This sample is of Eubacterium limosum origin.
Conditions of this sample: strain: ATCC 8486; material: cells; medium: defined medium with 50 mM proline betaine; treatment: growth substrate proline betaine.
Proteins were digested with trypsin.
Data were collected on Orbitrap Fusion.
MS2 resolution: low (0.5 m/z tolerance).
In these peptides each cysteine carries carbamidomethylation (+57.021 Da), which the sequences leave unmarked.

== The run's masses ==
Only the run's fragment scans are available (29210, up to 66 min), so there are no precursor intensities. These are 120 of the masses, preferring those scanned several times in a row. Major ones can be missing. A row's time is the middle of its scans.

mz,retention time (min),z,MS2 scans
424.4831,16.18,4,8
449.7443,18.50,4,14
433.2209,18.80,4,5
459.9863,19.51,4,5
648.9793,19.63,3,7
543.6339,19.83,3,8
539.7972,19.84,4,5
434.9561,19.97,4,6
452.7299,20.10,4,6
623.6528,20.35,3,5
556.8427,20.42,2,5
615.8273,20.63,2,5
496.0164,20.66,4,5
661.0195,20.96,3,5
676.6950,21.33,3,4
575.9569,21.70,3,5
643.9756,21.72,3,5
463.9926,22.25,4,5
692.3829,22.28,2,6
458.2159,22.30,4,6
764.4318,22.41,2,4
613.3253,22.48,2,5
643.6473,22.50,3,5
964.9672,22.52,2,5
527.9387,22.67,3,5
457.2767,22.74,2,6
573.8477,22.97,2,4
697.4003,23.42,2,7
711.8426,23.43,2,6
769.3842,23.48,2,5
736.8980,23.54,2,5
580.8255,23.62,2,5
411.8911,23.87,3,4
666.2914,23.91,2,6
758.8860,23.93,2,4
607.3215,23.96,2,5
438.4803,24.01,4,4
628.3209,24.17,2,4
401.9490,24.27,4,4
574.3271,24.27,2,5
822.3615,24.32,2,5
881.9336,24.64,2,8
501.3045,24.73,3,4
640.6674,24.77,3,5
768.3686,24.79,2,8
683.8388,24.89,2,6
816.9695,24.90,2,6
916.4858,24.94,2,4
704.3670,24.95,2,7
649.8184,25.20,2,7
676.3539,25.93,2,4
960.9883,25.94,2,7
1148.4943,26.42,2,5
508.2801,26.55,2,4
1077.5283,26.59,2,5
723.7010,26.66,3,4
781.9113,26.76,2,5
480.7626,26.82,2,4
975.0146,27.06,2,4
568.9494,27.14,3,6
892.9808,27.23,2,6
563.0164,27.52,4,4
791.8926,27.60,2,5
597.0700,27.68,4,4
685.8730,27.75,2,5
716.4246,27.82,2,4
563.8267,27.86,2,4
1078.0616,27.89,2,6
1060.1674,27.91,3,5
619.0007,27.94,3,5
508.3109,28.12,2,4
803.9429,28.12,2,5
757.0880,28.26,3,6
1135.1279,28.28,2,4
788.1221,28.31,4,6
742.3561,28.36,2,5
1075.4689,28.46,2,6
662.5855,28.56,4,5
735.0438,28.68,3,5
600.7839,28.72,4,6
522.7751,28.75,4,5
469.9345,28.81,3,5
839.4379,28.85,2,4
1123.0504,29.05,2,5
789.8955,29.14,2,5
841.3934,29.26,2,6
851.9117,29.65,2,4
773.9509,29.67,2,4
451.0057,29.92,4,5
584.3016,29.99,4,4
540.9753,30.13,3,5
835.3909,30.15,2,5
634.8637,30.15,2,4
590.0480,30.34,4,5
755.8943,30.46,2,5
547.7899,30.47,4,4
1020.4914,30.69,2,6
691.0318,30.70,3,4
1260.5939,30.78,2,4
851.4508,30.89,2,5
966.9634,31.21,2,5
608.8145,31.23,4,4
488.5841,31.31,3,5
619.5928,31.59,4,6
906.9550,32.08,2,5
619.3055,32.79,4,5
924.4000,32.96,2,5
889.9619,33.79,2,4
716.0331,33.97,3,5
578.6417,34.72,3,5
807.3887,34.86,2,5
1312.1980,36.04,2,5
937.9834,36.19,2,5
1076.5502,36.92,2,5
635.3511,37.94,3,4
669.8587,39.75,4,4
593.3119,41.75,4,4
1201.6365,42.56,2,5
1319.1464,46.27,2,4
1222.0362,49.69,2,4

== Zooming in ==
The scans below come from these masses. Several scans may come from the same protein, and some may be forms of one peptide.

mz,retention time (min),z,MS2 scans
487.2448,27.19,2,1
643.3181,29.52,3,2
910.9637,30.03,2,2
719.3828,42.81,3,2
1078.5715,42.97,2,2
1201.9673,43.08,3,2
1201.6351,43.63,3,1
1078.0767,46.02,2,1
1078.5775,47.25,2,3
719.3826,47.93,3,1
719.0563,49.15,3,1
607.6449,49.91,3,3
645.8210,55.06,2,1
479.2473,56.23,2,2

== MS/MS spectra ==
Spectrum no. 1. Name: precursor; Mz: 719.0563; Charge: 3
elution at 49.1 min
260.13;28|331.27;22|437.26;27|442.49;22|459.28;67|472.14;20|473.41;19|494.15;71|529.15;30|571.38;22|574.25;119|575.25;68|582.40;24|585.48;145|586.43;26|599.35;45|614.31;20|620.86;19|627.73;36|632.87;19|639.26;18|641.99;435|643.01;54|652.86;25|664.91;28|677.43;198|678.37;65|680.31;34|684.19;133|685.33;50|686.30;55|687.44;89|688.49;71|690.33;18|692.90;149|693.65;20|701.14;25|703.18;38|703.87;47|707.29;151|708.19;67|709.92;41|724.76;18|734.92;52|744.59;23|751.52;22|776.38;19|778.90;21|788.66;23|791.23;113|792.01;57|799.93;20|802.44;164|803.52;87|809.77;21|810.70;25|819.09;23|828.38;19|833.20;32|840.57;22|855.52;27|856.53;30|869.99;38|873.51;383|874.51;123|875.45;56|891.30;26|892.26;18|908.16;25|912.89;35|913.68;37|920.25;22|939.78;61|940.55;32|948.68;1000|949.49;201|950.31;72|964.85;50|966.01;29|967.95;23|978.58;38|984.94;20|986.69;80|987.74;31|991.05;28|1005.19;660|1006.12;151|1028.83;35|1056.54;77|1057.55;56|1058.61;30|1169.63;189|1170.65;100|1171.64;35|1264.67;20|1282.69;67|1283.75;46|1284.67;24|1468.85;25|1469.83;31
What it could be:
- LSVGLEDINDLIADLDQALK: 99%
Marked peaks: 260.13 -> y(2) | 331.27 -> y(3) | 459.28 -> y(4) | 574.25 -> y(5) | 687.44 -> y(6) | 802.44 -> y(7) | 873.51 -> y(8) | 986.69 -> y(9) | 664.91 -> y(12)^2+ | 778.90 -> y(14)^2+ | 599.35 -> b(6) | 1056.54 -> b(10) | 1169.63 -> b(11) | 585.48 -> b(11)^2+ | 1282.69 -> b(12) | 641.99 -> b(12)^2+ | 677.43 -> b(13)^2+ | 1468.85 -> b(14) | 734.92 -> b(14)^2+ | 791.23 -> b(15)^2+ | 948.68 -> b(18)^2+ | 1005.19 -> b(19)^2+ | 855.52 -> y(8)-18 | 1264.67 -> b(12)-18 | 803.52 -> y(7) isotope | 874.51 -> y(8) isotope | 987.74 -> y(9) isotope | 1057.55 -> b(10) isotope | 1170.65 -> b(11) isotope | 1283.75 -> b(12) isotope

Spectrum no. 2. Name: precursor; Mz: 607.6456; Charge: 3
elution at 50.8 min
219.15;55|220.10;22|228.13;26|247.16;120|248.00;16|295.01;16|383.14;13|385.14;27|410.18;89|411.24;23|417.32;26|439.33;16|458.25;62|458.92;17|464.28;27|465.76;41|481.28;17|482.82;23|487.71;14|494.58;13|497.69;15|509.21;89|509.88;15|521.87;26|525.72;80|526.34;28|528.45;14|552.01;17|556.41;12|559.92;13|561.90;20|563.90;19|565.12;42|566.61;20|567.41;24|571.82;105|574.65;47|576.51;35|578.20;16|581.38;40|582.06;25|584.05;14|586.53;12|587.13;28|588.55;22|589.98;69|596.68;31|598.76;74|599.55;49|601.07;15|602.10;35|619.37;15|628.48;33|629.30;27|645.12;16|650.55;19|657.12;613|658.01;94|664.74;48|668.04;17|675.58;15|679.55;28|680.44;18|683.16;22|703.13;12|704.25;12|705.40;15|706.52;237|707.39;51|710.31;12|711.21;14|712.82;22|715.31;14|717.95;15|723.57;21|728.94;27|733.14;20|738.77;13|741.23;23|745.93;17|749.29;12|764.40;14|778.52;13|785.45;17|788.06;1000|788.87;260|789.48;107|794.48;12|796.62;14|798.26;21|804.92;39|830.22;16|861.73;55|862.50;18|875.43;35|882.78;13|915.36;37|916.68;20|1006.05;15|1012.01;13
What it could be:
- VFYVGLPDHPDYALSK: 99%
Marked peaks: 581.38 -> y(5) | 571.82 -> y(10)^2+ | 628.48 -> y(11)^2+ | 657.12 -> y(12)^2+ | 706.52 -> y(13)^2+ | 788.06 -> y(14)^2+ | 525.72 -> y(14)^3+ | 247.16 -> b(2) | 410.18 -> b(3) | 509.21 -> b(4) | 219.15 -> a(2) | 411.24 -> b(3) isotope

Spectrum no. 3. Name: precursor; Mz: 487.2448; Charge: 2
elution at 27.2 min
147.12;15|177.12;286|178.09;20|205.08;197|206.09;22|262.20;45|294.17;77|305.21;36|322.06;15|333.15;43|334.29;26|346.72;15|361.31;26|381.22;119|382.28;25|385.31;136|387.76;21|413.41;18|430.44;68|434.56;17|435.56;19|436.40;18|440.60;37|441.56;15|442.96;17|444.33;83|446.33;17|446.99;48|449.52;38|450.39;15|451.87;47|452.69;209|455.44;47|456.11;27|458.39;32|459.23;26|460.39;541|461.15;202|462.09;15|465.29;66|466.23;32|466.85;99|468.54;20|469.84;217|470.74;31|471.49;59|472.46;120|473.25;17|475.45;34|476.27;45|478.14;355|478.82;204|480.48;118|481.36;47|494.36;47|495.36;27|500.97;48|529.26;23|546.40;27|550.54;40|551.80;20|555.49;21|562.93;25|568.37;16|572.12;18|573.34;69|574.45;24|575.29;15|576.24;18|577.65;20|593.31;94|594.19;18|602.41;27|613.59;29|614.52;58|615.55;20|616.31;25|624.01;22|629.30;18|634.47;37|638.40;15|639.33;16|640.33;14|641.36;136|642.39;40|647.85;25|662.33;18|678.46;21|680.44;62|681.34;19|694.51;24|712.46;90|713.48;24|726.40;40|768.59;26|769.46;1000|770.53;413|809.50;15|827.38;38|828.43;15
What it could be:
- GFGAM(ox)ISFK: 99%
Marked peaks: 294.17 -> y(2) | 381.22 -> y(3) | 494.36 -> y(4) | 641.36 -> y(5) | 712.46 -> y(6) | 769.46 -> y(7) | 385.31 -> y(7)^2+ | 205.08 -> b(2) | 262.20 -> b(3) | 333.15 -> b(4) | 593.31 -> b(6) | 680.44 -> b(7) | 827.38 -> b(8) | 177.12 -> a(2) | 305.21 -> a(4) | 478.14 -> p-18^2+ | 382.28 -> y(3) isotope | 594.19 -> b(6) isotope | 642.39 -> y(5) isotope | 681.34 -> b(7) isotope | 713.48 -> y(6) isotope | 770.53 -> y(7) isotope | 828.43 -> b(8) isotope

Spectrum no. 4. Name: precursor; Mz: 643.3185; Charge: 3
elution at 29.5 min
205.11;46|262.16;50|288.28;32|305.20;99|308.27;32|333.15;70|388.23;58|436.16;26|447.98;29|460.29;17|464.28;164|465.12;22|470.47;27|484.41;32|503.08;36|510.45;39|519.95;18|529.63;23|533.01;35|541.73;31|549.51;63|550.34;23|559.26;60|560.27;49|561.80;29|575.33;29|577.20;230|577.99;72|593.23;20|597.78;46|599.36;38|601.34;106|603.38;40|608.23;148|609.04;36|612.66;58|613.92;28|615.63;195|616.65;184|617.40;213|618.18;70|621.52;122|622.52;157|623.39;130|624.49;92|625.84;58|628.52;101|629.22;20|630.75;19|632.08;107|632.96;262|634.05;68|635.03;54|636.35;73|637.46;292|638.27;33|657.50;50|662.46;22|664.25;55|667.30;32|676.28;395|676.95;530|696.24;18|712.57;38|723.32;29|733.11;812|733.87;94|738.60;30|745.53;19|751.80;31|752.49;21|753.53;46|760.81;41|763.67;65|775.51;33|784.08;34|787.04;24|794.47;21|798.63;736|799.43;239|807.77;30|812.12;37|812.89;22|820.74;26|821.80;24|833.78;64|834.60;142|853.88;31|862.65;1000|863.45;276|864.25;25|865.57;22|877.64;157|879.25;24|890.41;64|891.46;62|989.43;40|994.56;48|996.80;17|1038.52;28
Against scan 3, the neutral mass is about 954.46 Da heavier. The peaks in common include scan 3's b(2), b(3) and b(4). Moved by the same mass, divided by the ion's charge: scan 3's y(7)^2+ to 862.65 (y(16)^2+ here).
What it could be:
- GFGAMISFKVDCPQTAAK: 99%
Marked peaks: 615.63 -> y(6) | 775.51 -> y(7) | 890.41 -> y(8) | 632.96 -> y(11)^2+ | 676.28 -> y(12)^2+ | 733.11 -> y(13)^2+ | 798.63 -> y(14)^2+ | 862.65 -> y(16)^2+ | 205.11 -> b(2) | 262.16 -> b(3) | 333.15 -> b(4) | 464.28 -> b(5) | 664.25 -> b(7) | 1038.52 -> b(10) | 305.20 -> a(4) | 577.20 -> b(6) or b(11)^2+ | 637.46 -> p-18^3+ | 465.12 -> b(5) isotope

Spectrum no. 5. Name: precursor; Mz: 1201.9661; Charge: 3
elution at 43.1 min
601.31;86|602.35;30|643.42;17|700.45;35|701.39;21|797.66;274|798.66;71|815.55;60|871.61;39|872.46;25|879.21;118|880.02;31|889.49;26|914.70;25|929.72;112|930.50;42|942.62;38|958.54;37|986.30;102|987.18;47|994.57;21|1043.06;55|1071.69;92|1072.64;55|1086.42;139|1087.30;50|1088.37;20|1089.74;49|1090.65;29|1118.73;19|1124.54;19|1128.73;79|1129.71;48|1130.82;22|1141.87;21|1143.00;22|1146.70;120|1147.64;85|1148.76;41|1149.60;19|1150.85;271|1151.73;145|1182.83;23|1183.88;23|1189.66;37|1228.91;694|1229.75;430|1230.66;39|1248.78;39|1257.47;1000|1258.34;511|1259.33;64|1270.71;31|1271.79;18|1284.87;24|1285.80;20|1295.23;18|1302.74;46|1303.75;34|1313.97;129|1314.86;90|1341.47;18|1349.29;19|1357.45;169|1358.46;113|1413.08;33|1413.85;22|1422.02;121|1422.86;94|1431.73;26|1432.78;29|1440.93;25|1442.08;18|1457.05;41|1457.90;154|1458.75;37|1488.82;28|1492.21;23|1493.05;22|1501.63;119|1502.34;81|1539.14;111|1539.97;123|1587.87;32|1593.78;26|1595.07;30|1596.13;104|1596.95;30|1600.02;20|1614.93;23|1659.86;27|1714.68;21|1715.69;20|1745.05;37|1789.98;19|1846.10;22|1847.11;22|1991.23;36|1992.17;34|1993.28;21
What it could be:
- VSLILYAESLGGVESLITYPMLQ(deam)THADVPESIR selected as M+1: 50%
- VSLILYAESLGGVESLITYPMLQTHADVPESIR selected as M+2: 40%
Marked peaks for the first candidate: 601.31 -> y(5) | 700.45 -> y(6) | 815.55 -> y(7) | 1124.54 -> y(10) | 929.72 -> y(16)^2+ | 986.30 -> y(17)^2+ | 1043.06 -> y(18)^2+ | 1086.42 -> y(19)^2+ | 1150.85 -> y(20)^2+ | 1228.91 -> y(22)^2+ | 1257.47 -> y(23)^2+ | 1313.97 -> y(24)^2+ | 1357.45 -> y(25)^2+ | 1422.02 -> y(26)^2+ | 1457.90 -> y(27)^2+ | 1539.14 -> y(28)^2+ | 1596.13 -> y(29)^2+ | 889.49 -> b(8) | 1089.74 -> b(10) | 1146.70 -> b(11) | 1302.74 -> b(13) | 1431.73 -> b(14) | 1745.05 -> b(17) | 1846.10 -> b(18) | 1501.63 -> b(28)^2+ | 1614.93 -> b(30)^2+ | 958.54 -> b(9)-18 | 1071.69 -> b(10)-18 | 1128.73 -> b(11)-18 | 602.35 -> y(5) isotope | 1072.64 -> b(10)-18 isotope | 1090.65 -> b(10) isotope | 1129.71 -> b(11)-18 isotope | 1147.64 -> b(11) isotope | 1303.75 -> b(13) isotope | 1847.11 -> b(18) isotope

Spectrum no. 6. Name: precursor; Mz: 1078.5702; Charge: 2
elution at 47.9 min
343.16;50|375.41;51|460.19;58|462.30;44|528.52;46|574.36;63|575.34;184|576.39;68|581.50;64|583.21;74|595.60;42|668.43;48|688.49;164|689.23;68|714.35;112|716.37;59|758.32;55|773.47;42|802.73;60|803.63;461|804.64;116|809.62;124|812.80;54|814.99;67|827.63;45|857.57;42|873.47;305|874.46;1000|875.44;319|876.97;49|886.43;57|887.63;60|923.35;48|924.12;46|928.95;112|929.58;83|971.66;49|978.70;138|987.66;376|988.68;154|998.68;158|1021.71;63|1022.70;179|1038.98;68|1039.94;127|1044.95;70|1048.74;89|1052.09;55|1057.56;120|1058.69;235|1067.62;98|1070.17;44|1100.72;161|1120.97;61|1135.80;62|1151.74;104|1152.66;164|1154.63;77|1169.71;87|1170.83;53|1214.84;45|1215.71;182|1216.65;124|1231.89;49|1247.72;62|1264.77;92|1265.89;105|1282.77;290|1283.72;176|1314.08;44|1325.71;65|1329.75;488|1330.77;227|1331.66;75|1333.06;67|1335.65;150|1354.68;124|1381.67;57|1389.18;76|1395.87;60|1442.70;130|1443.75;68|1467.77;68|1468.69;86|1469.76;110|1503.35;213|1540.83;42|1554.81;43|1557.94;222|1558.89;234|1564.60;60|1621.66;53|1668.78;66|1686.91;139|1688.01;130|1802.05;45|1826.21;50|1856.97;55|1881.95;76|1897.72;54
Compared with scan 1, the neutral mass is about 0.98 Da heavier. The peaks in common include that scan's b(11), b(12) and b(14).
What it could be:
- LSVGLEDINDLIADLDQ(deam)ALK: 95%
Marked peaks: 575.34 -> y(5) | 688.49 -> y(6) | 803.63 -> y(7) | 874.46 -> y(8) | 987.66 -> y(9) | 1100.72 -> y(10) | 1215.71 -> y(11) | 1329.75 -> y(12) | 1442.70 -> y(13) | 1557.94 -> y(14) | 1686.91 -> y(15) | 1856.97 -> y(17) | 928.95 -> y(17)^2+ | 978.70 -> y(18)^2+ | 714.35 -> b(7) | 827.63 -> b(8) | 1169.71 -> b(11) | 1282.77 -> b(12) | 1468.69 -> b(14) | 857.57 -> y(8)-17 | 1540.83 -> y(14)-17 | 581.50 -> b(6)-18 | 809.62 -> b(8)-18 | 1151.74 -> b(11)-18 | 1152.66 -> b(11)-17 | 1264.77 -> b(12)-18 | 576.39 -> y(5) isotope | 804.64 -> y(7) isotope | 875.44 -> y(8) isotope | 988.68 -> y(9) isotope | 1170.83 -> b(11) isotope | 1216.65 -> y(11) isotope | 1283.72 -> b(12) isotope | 1330.77 -> y(12) isotope | 1443.75 -> y(13) isotope | 1558.89 -> y(14) isotope | 1688.01 -> y(15) isotope

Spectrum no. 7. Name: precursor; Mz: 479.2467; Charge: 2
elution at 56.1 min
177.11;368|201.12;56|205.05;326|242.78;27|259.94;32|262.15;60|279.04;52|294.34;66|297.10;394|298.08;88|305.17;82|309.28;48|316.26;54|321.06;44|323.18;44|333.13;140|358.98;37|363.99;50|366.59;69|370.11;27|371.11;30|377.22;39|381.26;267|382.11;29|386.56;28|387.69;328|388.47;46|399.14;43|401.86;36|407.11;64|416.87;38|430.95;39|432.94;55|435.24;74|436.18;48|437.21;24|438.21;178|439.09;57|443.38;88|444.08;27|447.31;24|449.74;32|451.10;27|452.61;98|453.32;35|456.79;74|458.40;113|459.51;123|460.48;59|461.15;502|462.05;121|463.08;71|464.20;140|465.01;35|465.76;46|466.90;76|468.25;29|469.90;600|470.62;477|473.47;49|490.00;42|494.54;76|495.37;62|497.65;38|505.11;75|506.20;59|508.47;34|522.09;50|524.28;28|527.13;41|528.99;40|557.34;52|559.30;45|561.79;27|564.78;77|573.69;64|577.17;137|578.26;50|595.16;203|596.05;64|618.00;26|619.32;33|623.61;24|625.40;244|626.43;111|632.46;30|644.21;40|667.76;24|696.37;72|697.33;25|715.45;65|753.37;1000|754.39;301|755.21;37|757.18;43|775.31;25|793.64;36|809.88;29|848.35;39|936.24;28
Compared with scan 3, this peptide measures about 16.00 Da lighter. The peaks in common include that scan's b(2), b(3), b(4) and y(3). Moved by the same mass: scan 3's b(6) to 577.17, y(5) to 625.40, y(6) to 696.37, y(7) to 753.37.
What it could be:
- GFGAMISFK: 99%
Marked peaks: 381.26 -> y(3) | 625.40 -> y(5) | 696.37 -> y(6) | 753.37 -> y(7) | 205.05 -> b(2) | 262.15 -> b(3) | 333.13 -> b(4) | 464.20 -> b(5) | 577.17 -> b(6) | 559.30 -> b(6)-18 | 177.11 -> a(2) | 305.17 -> a(4) | 469.90 -> p-18^2+ | 382.11 -> y(3) isotope | 465.01 -> b(5) isotope | 578.26 -> b(6) isotope | 626.43 -> y(5) isotope | 697.33 -> y(6) isotope | 754.39 -> y(7) isotope

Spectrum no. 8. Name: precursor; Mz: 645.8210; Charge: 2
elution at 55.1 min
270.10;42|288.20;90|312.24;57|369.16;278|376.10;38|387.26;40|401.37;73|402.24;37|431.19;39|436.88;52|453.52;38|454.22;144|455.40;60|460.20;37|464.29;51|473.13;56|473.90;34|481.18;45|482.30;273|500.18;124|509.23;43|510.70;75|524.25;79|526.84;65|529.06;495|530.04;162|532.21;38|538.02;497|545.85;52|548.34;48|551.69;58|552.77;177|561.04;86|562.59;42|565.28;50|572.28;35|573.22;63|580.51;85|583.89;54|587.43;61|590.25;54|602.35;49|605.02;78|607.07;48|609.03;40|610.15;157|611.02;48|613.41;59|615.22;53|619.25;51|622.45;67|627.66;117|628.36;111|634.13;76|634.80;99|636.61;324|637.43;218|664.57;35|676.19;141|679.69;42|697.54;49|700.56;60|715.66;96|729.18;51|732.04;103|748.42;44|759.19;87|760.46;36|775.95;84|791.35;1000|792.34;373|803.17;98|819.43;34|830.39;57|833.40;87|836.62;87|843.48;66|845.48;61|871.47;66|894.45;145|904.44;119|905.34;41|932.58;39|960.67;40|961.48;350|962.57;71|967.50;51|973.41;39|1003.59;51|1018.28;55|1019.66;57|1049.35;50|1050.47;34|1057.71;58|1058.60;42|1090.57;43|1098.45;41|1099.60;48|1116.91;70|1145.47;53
What it could be:
- ESLGIDDCLLR: 99%
Marked peaks: 288.20 -> y(2) | 401.37 -> y(3) | 676.19 -> y(5) | 791.35 -> y(6) | 904.44 -> y(7) | 961.48 -> y(8) | 538.02 -> y(9)^2+ | 387.26 -> b(4) | 500.18 -> b(5) | 615.22 -> b(6) | 369.16 -> b(4)-18 | 482.30 -> b(5)-18 | 1098.45 -> b(10)-18 | 636.61 -> p-18^2+ | 792.34 -> y(6) isotope | 905.34 -> y(7) isotope | 962.57 -> y(8) isotope

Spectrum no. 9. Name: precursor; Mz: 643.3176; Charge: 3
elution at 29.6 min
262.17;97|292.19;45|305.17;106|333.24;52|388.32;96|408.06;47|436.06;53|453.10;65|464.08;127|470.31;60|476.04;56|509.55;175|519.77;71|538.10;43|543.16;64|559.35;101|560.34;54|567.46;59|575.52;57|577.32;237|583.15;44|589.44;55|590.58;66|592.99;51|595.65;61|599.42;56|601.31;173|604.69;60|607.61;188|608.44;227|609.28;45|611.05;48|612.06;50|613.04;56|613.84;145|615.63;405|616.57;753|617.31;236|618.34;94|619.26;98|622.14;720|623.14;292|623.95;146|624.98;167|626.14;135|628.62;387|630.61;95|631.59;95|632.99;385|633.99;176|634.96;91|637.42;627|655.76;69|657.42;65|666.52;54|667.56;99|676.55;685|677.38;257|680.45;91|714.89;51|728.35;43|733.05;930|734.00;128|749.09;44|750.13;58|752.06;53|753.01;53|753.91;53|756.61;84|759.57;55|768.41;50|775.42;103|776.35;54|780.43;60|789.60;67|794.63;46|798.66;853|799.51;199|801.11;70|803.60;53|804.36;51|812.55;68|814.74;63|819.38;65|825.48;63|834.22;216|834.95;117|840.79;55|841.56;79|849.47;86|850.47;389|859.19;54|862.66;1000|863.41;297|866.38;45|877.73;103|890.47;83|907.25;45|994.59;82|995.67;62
Same precursor as scan 4 and at about the same time. Shared peaks include that scan's y(6), y(7), y(8), y(11)^2+, y(12)^2+, y(13)^2+, y(14)^2+ and y(16)^2+.
What it could be:
- GFGAMISFKVDCPQTAAK: 99%
Marked peaks: 615.63 -> y(6) | 775.42 -> y(7) | 388.32 -> y(7)^2+ | 890.47 -> y(8) | 632.99 -> y(11)^2+ | 676.55 -> y(12)^2+ | 733.05 -> y(13)^2+ | 798.66 -> y(14)^2+ | 834.22 -> y(15)^2+ | 862.66 -> y(16)^2+ | 262.17 -> b(3) | 333.24 -> b(4) | 464.08 -> b(5) | 305.17 -> a(4) | 559.35 -> y(10)^2+ or b(6)-18 | 577.32 -> b(6) or b(11)^2+ | 637.42 -> p-18^3+ | 776.35 -> y(7) isotope

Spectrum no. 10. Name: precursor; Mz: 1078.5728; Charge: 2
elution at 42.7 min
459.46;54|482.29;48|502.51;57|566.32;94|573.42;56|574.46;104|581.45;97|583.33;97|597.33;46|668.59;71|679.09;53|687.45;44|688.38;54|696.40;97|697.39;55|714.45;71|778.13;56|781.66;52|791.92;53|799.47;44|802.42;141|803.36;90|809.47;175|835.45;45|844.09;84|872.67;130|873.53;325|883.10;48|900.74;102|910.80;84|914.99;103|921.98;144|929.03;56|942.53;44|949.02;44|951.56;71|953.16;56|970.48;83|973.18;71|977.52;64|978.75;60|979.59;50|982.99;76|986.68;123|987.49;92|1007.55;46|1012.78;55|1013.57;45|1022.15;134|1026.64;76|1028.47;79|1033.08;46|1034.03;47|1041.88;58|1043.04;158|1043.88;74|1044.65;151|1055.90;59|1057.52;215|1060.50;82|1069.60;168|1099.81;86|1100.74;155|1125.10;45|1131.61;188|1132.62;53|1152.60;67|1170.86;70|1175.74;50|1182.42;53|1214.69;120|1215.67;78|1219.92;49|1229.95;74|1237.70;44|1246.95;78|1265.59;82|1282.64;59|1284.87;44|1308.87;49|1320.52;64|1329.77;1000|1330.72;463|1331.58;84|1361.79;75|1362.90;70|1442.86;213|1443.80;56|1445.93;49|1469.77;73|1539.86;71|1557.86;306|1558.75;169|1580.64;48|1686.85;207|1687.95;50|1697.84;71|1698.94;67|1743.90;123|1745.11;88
The same precursor as scan 6, but 5 min earlier. A modification may sit on another residue here, which would move the fragments between the two sites. Shared peaks include that scan's b(7), y(12), y(13), y(14), y(15) and y(17)^2+.
What it could be:
- LSVGLEDIN(deam)DLIADLDQALK: 99%
Marked peaks: 459.46 -> y(4) | 574.46 -> y(5) | 687.45 -> y(6) | 802.42 -> y(7) | 873.53 -> y(8) | 986.68 -> y(9) | 1099.81 -> y(10) | 1214.69 -> y(11) | 1329.77 -> y(12) | 1442.86 -> y(13) | 1557.86 -> y(14) | 1686.85 -> y(15) | 844.09 -> y(15)^2+ | 900.74 -> y(16)^2+ | 929.03 -> y(17)^2+ | 1022.15 -> y(19)^2+ | 714.45 -> b(7) | 942.53 -> b(9) | 1057.52 -> b(10) | 1469.77 -> b(14) | 1697.84 -> b(16) | 1539.86 -> y(14)-18 | 581.45 -> b(6)-18 | 696.40 -> b(7)-18 | 809.47 -> b(8)-18 | 1152.60 -> b(11)-18 | 799.47 -> a(8) | 1069.60 -> p-18^2+ | 803.36 -> y(7) isotope | 987.49 -> y(9) isotope | 1215.67 -> y(11) isotope | 1330.72 -> y(12) isotope | 1443.80 -> y(13) isotope | 1558.75 -> y(14) isotope | 1687.95 -> y(15) isotope | 1698.94 -> b(16) isotope

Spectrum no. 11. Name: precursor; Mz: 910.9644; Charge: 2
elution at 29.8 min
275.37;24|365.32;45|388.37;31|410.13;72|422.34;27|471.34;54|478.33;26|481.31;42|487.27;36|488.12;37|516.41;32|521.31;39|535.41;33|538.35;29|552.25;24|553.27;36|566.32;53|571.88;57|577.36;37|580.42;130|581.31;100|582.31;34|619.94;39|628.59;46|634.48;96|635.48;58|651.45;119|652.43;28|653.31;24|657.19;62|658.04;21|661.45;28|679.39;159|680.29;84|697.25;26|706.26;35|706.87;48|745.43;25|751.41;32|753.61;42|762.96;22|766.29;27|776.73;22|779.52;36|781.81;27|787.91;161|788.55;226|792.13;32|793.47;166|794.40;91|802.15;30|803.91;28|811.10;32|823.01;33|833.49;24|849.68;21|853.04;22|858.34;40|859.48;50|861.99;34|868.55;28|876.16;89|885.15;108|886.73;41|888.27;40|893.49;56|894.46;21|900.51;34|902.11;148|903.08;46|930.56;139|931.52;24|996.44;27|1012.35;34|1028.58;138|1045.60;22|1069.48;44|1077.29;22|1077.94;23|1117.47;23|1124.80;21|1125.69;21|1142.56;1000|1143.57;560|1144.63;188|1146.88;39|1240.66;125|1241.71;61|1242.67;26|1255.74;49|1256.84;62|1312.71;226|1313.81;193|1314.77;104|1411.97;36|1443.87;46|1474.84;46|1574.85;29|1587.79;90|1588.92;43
What it could be:
- VFYVGLPDHPDYALSK: 99%
Marked peaks: 581.31 -> y(5) | 793.47 -> y(7) | 930.56 -> y(8) | 1045.60 -> y(9) | 1142.56 -> y(10) | 1255.74 -> y(11) | 1312.71 -> y(12) | 1574.85 -> y(14) | 787.91 -> y(14)^2+ | 566.32 -> b(5) | 679.39 -> b(6) | 1028.58 -> b(9) | 1125.69 -> b(10) | 1240.66 -> b(11) | 1474.84 -> b(13) | 1587.79 -> b(14) | 661.45 -> b(6)-18 | 481.31 -> a(4) | 538.35 -> a(5) | 651.45 -> a(6) | 902.11 -> p-18^2+ | 582.31 -> y(5) isotope | 680.29 -> b(6) isotope | 794.40 -> y(7) isotope | 931.52 -> y(8) isotope | 1143.57 -> y(10) isotope | 1241.71 -> b(11) isotope | 1313.81 -> y(12) isotope | 1588.92 -> b(14) isotope

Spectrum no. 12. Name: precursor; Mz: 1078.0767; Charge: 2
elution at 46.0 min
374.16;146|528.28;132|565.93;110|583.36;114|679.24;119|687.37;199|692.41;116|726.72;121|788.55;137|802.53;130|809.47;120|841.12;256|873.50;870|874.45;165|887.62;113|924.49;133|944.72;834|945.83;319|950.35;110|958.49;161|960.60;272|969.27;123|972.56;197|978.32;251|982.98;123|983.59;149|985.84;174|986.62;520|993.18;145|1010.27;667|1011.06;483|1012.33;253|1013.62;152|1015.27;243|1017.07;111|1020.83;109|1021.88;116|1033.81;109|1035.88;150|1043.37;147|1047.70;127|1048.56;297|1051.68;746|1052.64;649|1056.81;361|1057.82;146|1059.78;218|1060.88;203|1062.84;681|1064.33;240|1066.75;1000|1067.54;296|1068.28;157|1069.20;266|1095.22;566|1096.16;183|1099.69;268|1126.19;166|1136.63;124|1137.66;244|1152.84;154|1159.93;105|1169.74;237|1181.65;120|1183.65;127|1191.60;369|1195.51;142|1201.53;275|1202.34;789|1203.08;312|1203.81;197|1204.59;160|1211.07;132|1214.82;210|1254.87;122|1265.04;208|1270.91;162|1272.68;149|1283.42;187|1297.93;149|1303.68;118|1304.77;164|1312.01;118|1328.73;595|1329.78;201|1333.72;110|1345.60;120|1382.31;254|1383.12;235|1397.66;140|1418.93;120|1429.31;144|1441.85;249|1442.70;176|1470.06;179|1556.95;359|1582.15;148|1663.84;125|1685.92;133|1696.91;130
The same neutral mass as scan 1, in a different charge state, but 3 min earlier. Recurring here: that scan's b(11), y(6), y(7), y(8) and y(9).
What it could be:
- LSVGLEDINDLIADLDQALK: 99%
Marked peaks: 687.37 -> y(6) | 802.53 -> y(7) | 873.50 -> y(8) | 986.62 -> y(9) | 1099.69 -> y(10) | 1214.82 -> y(11) | 1328.73 -> y(12) | 1441.85 -> y(13) | 1556.95 -> y(14) | 1685.92 -> y(15) | 978.32 -> y(18)^2+ | 1169.74 -> b(11) | 1696.91 -> b(16) | 809.47 -> b(8)-18 | 924.49 -> b(9)-17 | 1069.20 -> p-18^2+ | 874.45 -> y(8) isotope | 1329.78 -> y(12) isotope | 1442.70 -> y(13) isotope

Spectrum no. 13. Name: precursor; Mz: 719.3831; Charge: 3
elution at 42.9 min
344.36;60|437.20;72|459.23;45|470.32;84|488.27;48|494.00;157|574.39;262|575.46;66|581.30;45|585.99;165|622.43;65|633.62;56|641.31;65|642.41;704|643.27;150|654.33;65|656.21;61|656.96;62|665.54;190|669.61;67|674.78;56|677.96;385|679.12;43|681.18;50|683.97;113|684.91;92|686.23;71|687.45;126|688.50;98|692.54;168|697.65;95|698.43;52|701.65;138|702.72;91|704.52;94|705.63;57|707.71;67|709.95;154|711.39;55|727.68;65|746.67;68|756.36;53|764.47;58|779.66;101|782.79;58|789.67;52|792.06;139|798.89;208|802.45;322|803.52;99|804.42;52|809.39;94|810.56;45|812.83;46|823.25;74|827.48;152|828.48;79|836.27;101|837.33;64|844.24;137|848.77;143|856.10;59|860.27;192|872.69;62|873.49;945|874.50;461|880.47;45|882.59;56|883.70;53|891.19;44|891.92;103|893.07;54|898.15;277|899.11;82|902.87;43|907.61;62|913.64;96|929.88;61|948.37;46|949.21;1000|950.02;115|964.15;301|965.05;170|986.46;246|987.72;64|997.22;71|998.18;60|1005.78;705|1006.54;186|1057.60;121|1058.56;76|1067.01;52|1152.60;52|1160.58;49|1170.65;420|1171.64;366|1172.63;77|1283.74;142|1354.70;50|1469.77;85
The same neutral mass as scan 10, in a different charge state and at about the same time. The peaks in common include that scan's b(14), y(4), y(5), y(6), y(7), y(8), y(9) and y(15)^2+.
What it could be:
- LSVGLEDIN(deam)DLIADLDQALK: 95%
Marked peaks: 459.23 -> y(4) | 574.39 -> y(5) | 687.45 -> y(6) | 802.45 -> y(7) | 873.49 -> y(8) | 986.46 -> y(9) | 494.00 -> y(9)^2+ | 665.54 -> y(12)^2+ | 779.66 -> y(14)^2+ | 844.24 -> y(15)^2+ | 470.32 -> b(5) | 827.48 -> b(8) | 1057.60 -> b(10) | 1170.65 -> b(11) | 585.99 -> b(11)^2+ | 1283.74 -> b(12) | 642.41 -> b(12)^2+ | 1354.70 -> b(13) | 677.96 -> b(13)^2+ | 1469.77 -> b(14) | 792.06 -> b(15)^2+ | 913.64 -> b(17)^2+ | 949.21 -> b(18)^2+ | 1005.78 -> b(19)^2+ | 809.39 -> b(8)-18 | 1152.60 -> b(11)-18 | 575.46 -> y(5) isotope | 803.52 -> y(7) isotope | 810.56 -> b(8)-18 isotope | 828.48 -> b(8) isotope | 874.50 -> y(8) isotope | 1058.56 -> b(10) isotope | 1171.64 -> b(11) isotope

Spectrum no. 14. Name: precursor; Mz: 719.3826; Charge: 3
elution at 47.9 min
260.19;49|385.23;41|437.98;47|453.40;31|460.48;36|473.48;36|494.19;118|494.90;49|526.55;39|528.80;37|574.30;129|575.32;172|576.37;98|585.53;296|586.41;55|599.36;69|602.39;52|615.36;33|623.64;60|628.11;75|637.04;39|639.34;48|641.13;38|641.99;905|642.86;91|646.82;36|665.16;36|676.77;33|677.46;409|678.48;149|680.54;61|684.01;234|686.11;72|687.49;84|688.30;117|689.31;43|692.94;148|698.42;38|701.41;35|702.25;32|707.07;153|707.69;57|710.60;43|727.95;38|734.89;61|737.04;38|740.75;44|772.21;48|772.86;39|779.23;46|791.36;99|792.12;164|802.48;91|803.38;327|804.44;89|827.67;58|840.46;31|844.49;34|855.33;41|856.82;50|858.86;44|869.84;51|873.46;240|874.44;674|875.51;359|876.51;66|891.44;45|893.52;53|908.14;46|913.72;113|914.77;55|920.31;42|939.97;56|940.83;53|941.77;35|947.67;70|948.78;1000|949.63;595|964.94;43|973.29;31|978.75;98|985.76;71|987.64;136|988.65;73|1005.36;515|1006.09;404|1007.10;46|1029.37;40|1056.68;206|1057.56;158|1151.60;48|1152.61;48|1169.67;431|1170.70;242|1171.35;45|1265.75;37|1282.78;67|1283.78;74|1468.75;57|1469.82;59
The same neutral mass as scan 6, at another charge and at about the same time. Shared peaks include that scan's b(12), b(14), y(5), y(6), y(7), y(8), y(9) and y(18)^2+.
What it could be:
- LSVGLEDINDLIADLDQ(deam)ALK: 95%
Marked peaks: 260.19 -> y(2) | 575.32 -> y(5) | 688.30 -> y(6) | 803.38 -> y(7) | 874.44 -> y(8) | 987.64 -> y(9) | 494.19 -> y(9)^2+ | 978.75 -> y(18)^2+ | 599.36 -> b(6) | 1056.68 -> b(10) | 528.80 -> b(10)^2+ | 1169.67 -> b(11) | 585.53 -> b(11)^2+ | 1282.78 -> b(12) | 641.99 -> b(12)^2+ | 677.46 -> b(13)^2+ | 1468.75 -> b(14) | 734.89 -> b(14)^2+ | 791.36 -> b(15)^2+ | 913.72 -> b(17)^2+ | 948.78 -> b(18)^2+ | 1005.36 -> b(19)^2+ | 1151.60 -> b(11)-18 | 1152.61 -> b(11)-17 | 689.31 -> y(6) isotope | 804.44 -> y(7) isotope | 875.51 -> y(8) isotope | 988.65 -> y(9) isotope | 1057.56 -> b(10) isotope | 1170.70 -> b(11) isotope | 1469.82 -> b(14) isotope

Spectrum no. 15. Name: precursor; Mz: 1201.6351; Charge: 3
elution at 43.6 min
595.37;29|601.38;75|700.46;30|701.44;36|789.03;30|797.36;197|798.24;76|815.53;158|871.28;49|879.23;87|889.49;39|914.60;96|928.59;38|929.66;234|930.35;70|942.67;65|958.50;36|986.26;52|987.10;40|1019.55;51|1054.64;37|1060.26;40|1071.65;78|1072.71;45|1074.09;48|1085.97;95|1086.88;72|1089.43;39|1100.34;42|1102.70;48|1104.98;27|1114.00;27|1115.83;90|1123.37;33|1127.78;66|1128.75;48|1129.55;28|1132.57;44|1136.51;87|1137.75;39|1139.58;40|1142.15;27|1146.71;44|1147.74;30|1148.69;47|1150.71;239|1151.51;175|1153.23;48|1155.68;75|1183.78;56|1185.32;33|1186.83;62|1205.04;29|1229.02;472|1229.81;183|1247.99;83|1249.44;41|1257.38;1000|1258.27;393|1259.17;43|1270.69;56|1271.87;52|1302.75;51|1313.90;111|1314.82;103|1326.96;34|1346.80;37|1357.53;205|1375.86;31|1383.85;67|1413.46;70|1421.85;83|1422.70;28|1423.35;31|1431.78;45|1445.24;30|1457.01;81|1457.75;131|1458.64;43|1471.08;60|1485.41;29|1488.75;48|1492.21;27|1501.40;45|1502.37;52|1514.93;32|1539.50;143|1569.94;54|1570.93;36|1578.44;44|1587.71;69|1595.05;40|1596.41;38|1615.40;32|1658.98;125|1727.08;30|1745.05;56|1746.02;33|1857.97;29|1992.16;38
What it could be:
- VSLILYAESLGGVESLITYPMLQTHADVPESIR selected as M+1: 98%
Marked peaks: 601.38 -> y(5) | 700.46 -> y(6) | 815.53 -> y(7) | 879.23 -> y(15)^2+ | 1857.97 -> y(16) | 929.66 -> y(16)^2+ | 1085.97 -> y(19)^2+ | 1150.71 -> y(20)^2+ | 1229.02 -> y(22)^2+ | 1257.38 -> y(23)^2+ | 1313.90 -> y(24)^2+ | 1357.53 -> y(25)^2+ | 1421.85 -> y(26)^2+ | 1457.01 -> y(27)^2+ | 889.49 -> b(8) | 1146.71 -> b(11) | 1302.75 -> b(13) | 1431.78 -> b(14) | 1745.05 -> b(17) | 1501.40 -> b(28)^2+ | 958.50 -> b(9)-18 | 1071.65 -> b(10)-18 | 914.60 -> b(18)-18^2+ | 797.36 -> y(7)-18 or y(14)^2+ | 1072.71 -> b(10)-18 isotope | 1147.74 -> b(11) isotope | 1746.02 -> b(17) isotope

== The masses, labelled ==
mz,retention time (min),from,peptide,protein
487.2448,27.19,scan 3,GFGAM(ox)ISFK,Cystathionine gamma-synthase (A0AAC9QTQ4)
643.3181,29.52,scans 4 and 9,GFGAMISFKVDCPQTAAK,Cystathionine gamma-synthase (A0AAC9QTQ4)
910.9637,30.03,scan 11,VFYVGLPDHPDYALSK,Cystathionine gamma-synthase (A0AAC9QTQ4)
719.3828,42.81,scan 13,LSVGLEDIN(deam)DLIADLDQALK,Cystathionine gamma-synthase (A0AAC9QTQ4)
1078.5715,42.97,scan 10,LSVGLEDIN(deam)DLIADLDQALK,Cystathionine gamma-synthase (A0AAC9QTQ4)
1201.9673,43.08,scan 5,VSLILYAESLGGVESLITYPMLQ(deam)THADVPESIR selected as M+1 (uncertain),Cystathionine gamma-synthase (A0AAC9QTQ4)
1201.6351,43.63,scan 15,VSLILYAESLGGVESLITYPMLQTHADVPESIR selected as M+1,Cystathionine gamma-synthase (A0AAC9QTQ4)
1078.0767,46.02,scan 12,LSVGLEDINDLIADLDQALK,Cystathionine gamma-synthase (A0AAC9QTQ4)
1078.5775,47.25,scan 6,LSVGLEDINDLIADLDQ(deam)ALK,Cystathionine gamma-synthase (A0AAC9QTQ4)
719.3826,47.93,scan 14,LSVGLEDINDLIADLDQ(deam)ALK,Cystathionine gamma-synthase (A0AAC9QTQ4)
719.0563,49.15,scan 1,LSVGLEDINDLIADLDQALK,Cystathionine gamma-synthase (A0AAC9QTQ4)
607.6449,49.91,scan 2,VFYVGLPDHPDYALSK,Cystathionine gamma-synthase (A0AAC9QTQ4)
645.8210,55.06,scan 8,ESLGIDDCLLR,Cystathionine gamma-synthase (A0AAC9QTQ4)
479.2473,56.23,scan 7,GFGAMISFK,Cystathionine gamma-synthase (A0AAC9QTQ4)

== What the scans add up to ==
- Scans 1, 2, 3, 4, 5, 6, 7, 8, 9, 10, 11, 12, 13, 14 and 15: 6 peptides of Cystathionine gamma-synthase (B2M23_08265, A0AAC9QTQ4). These scans cover residues 272-287, 292-309 and 314-377 of its 377 residues.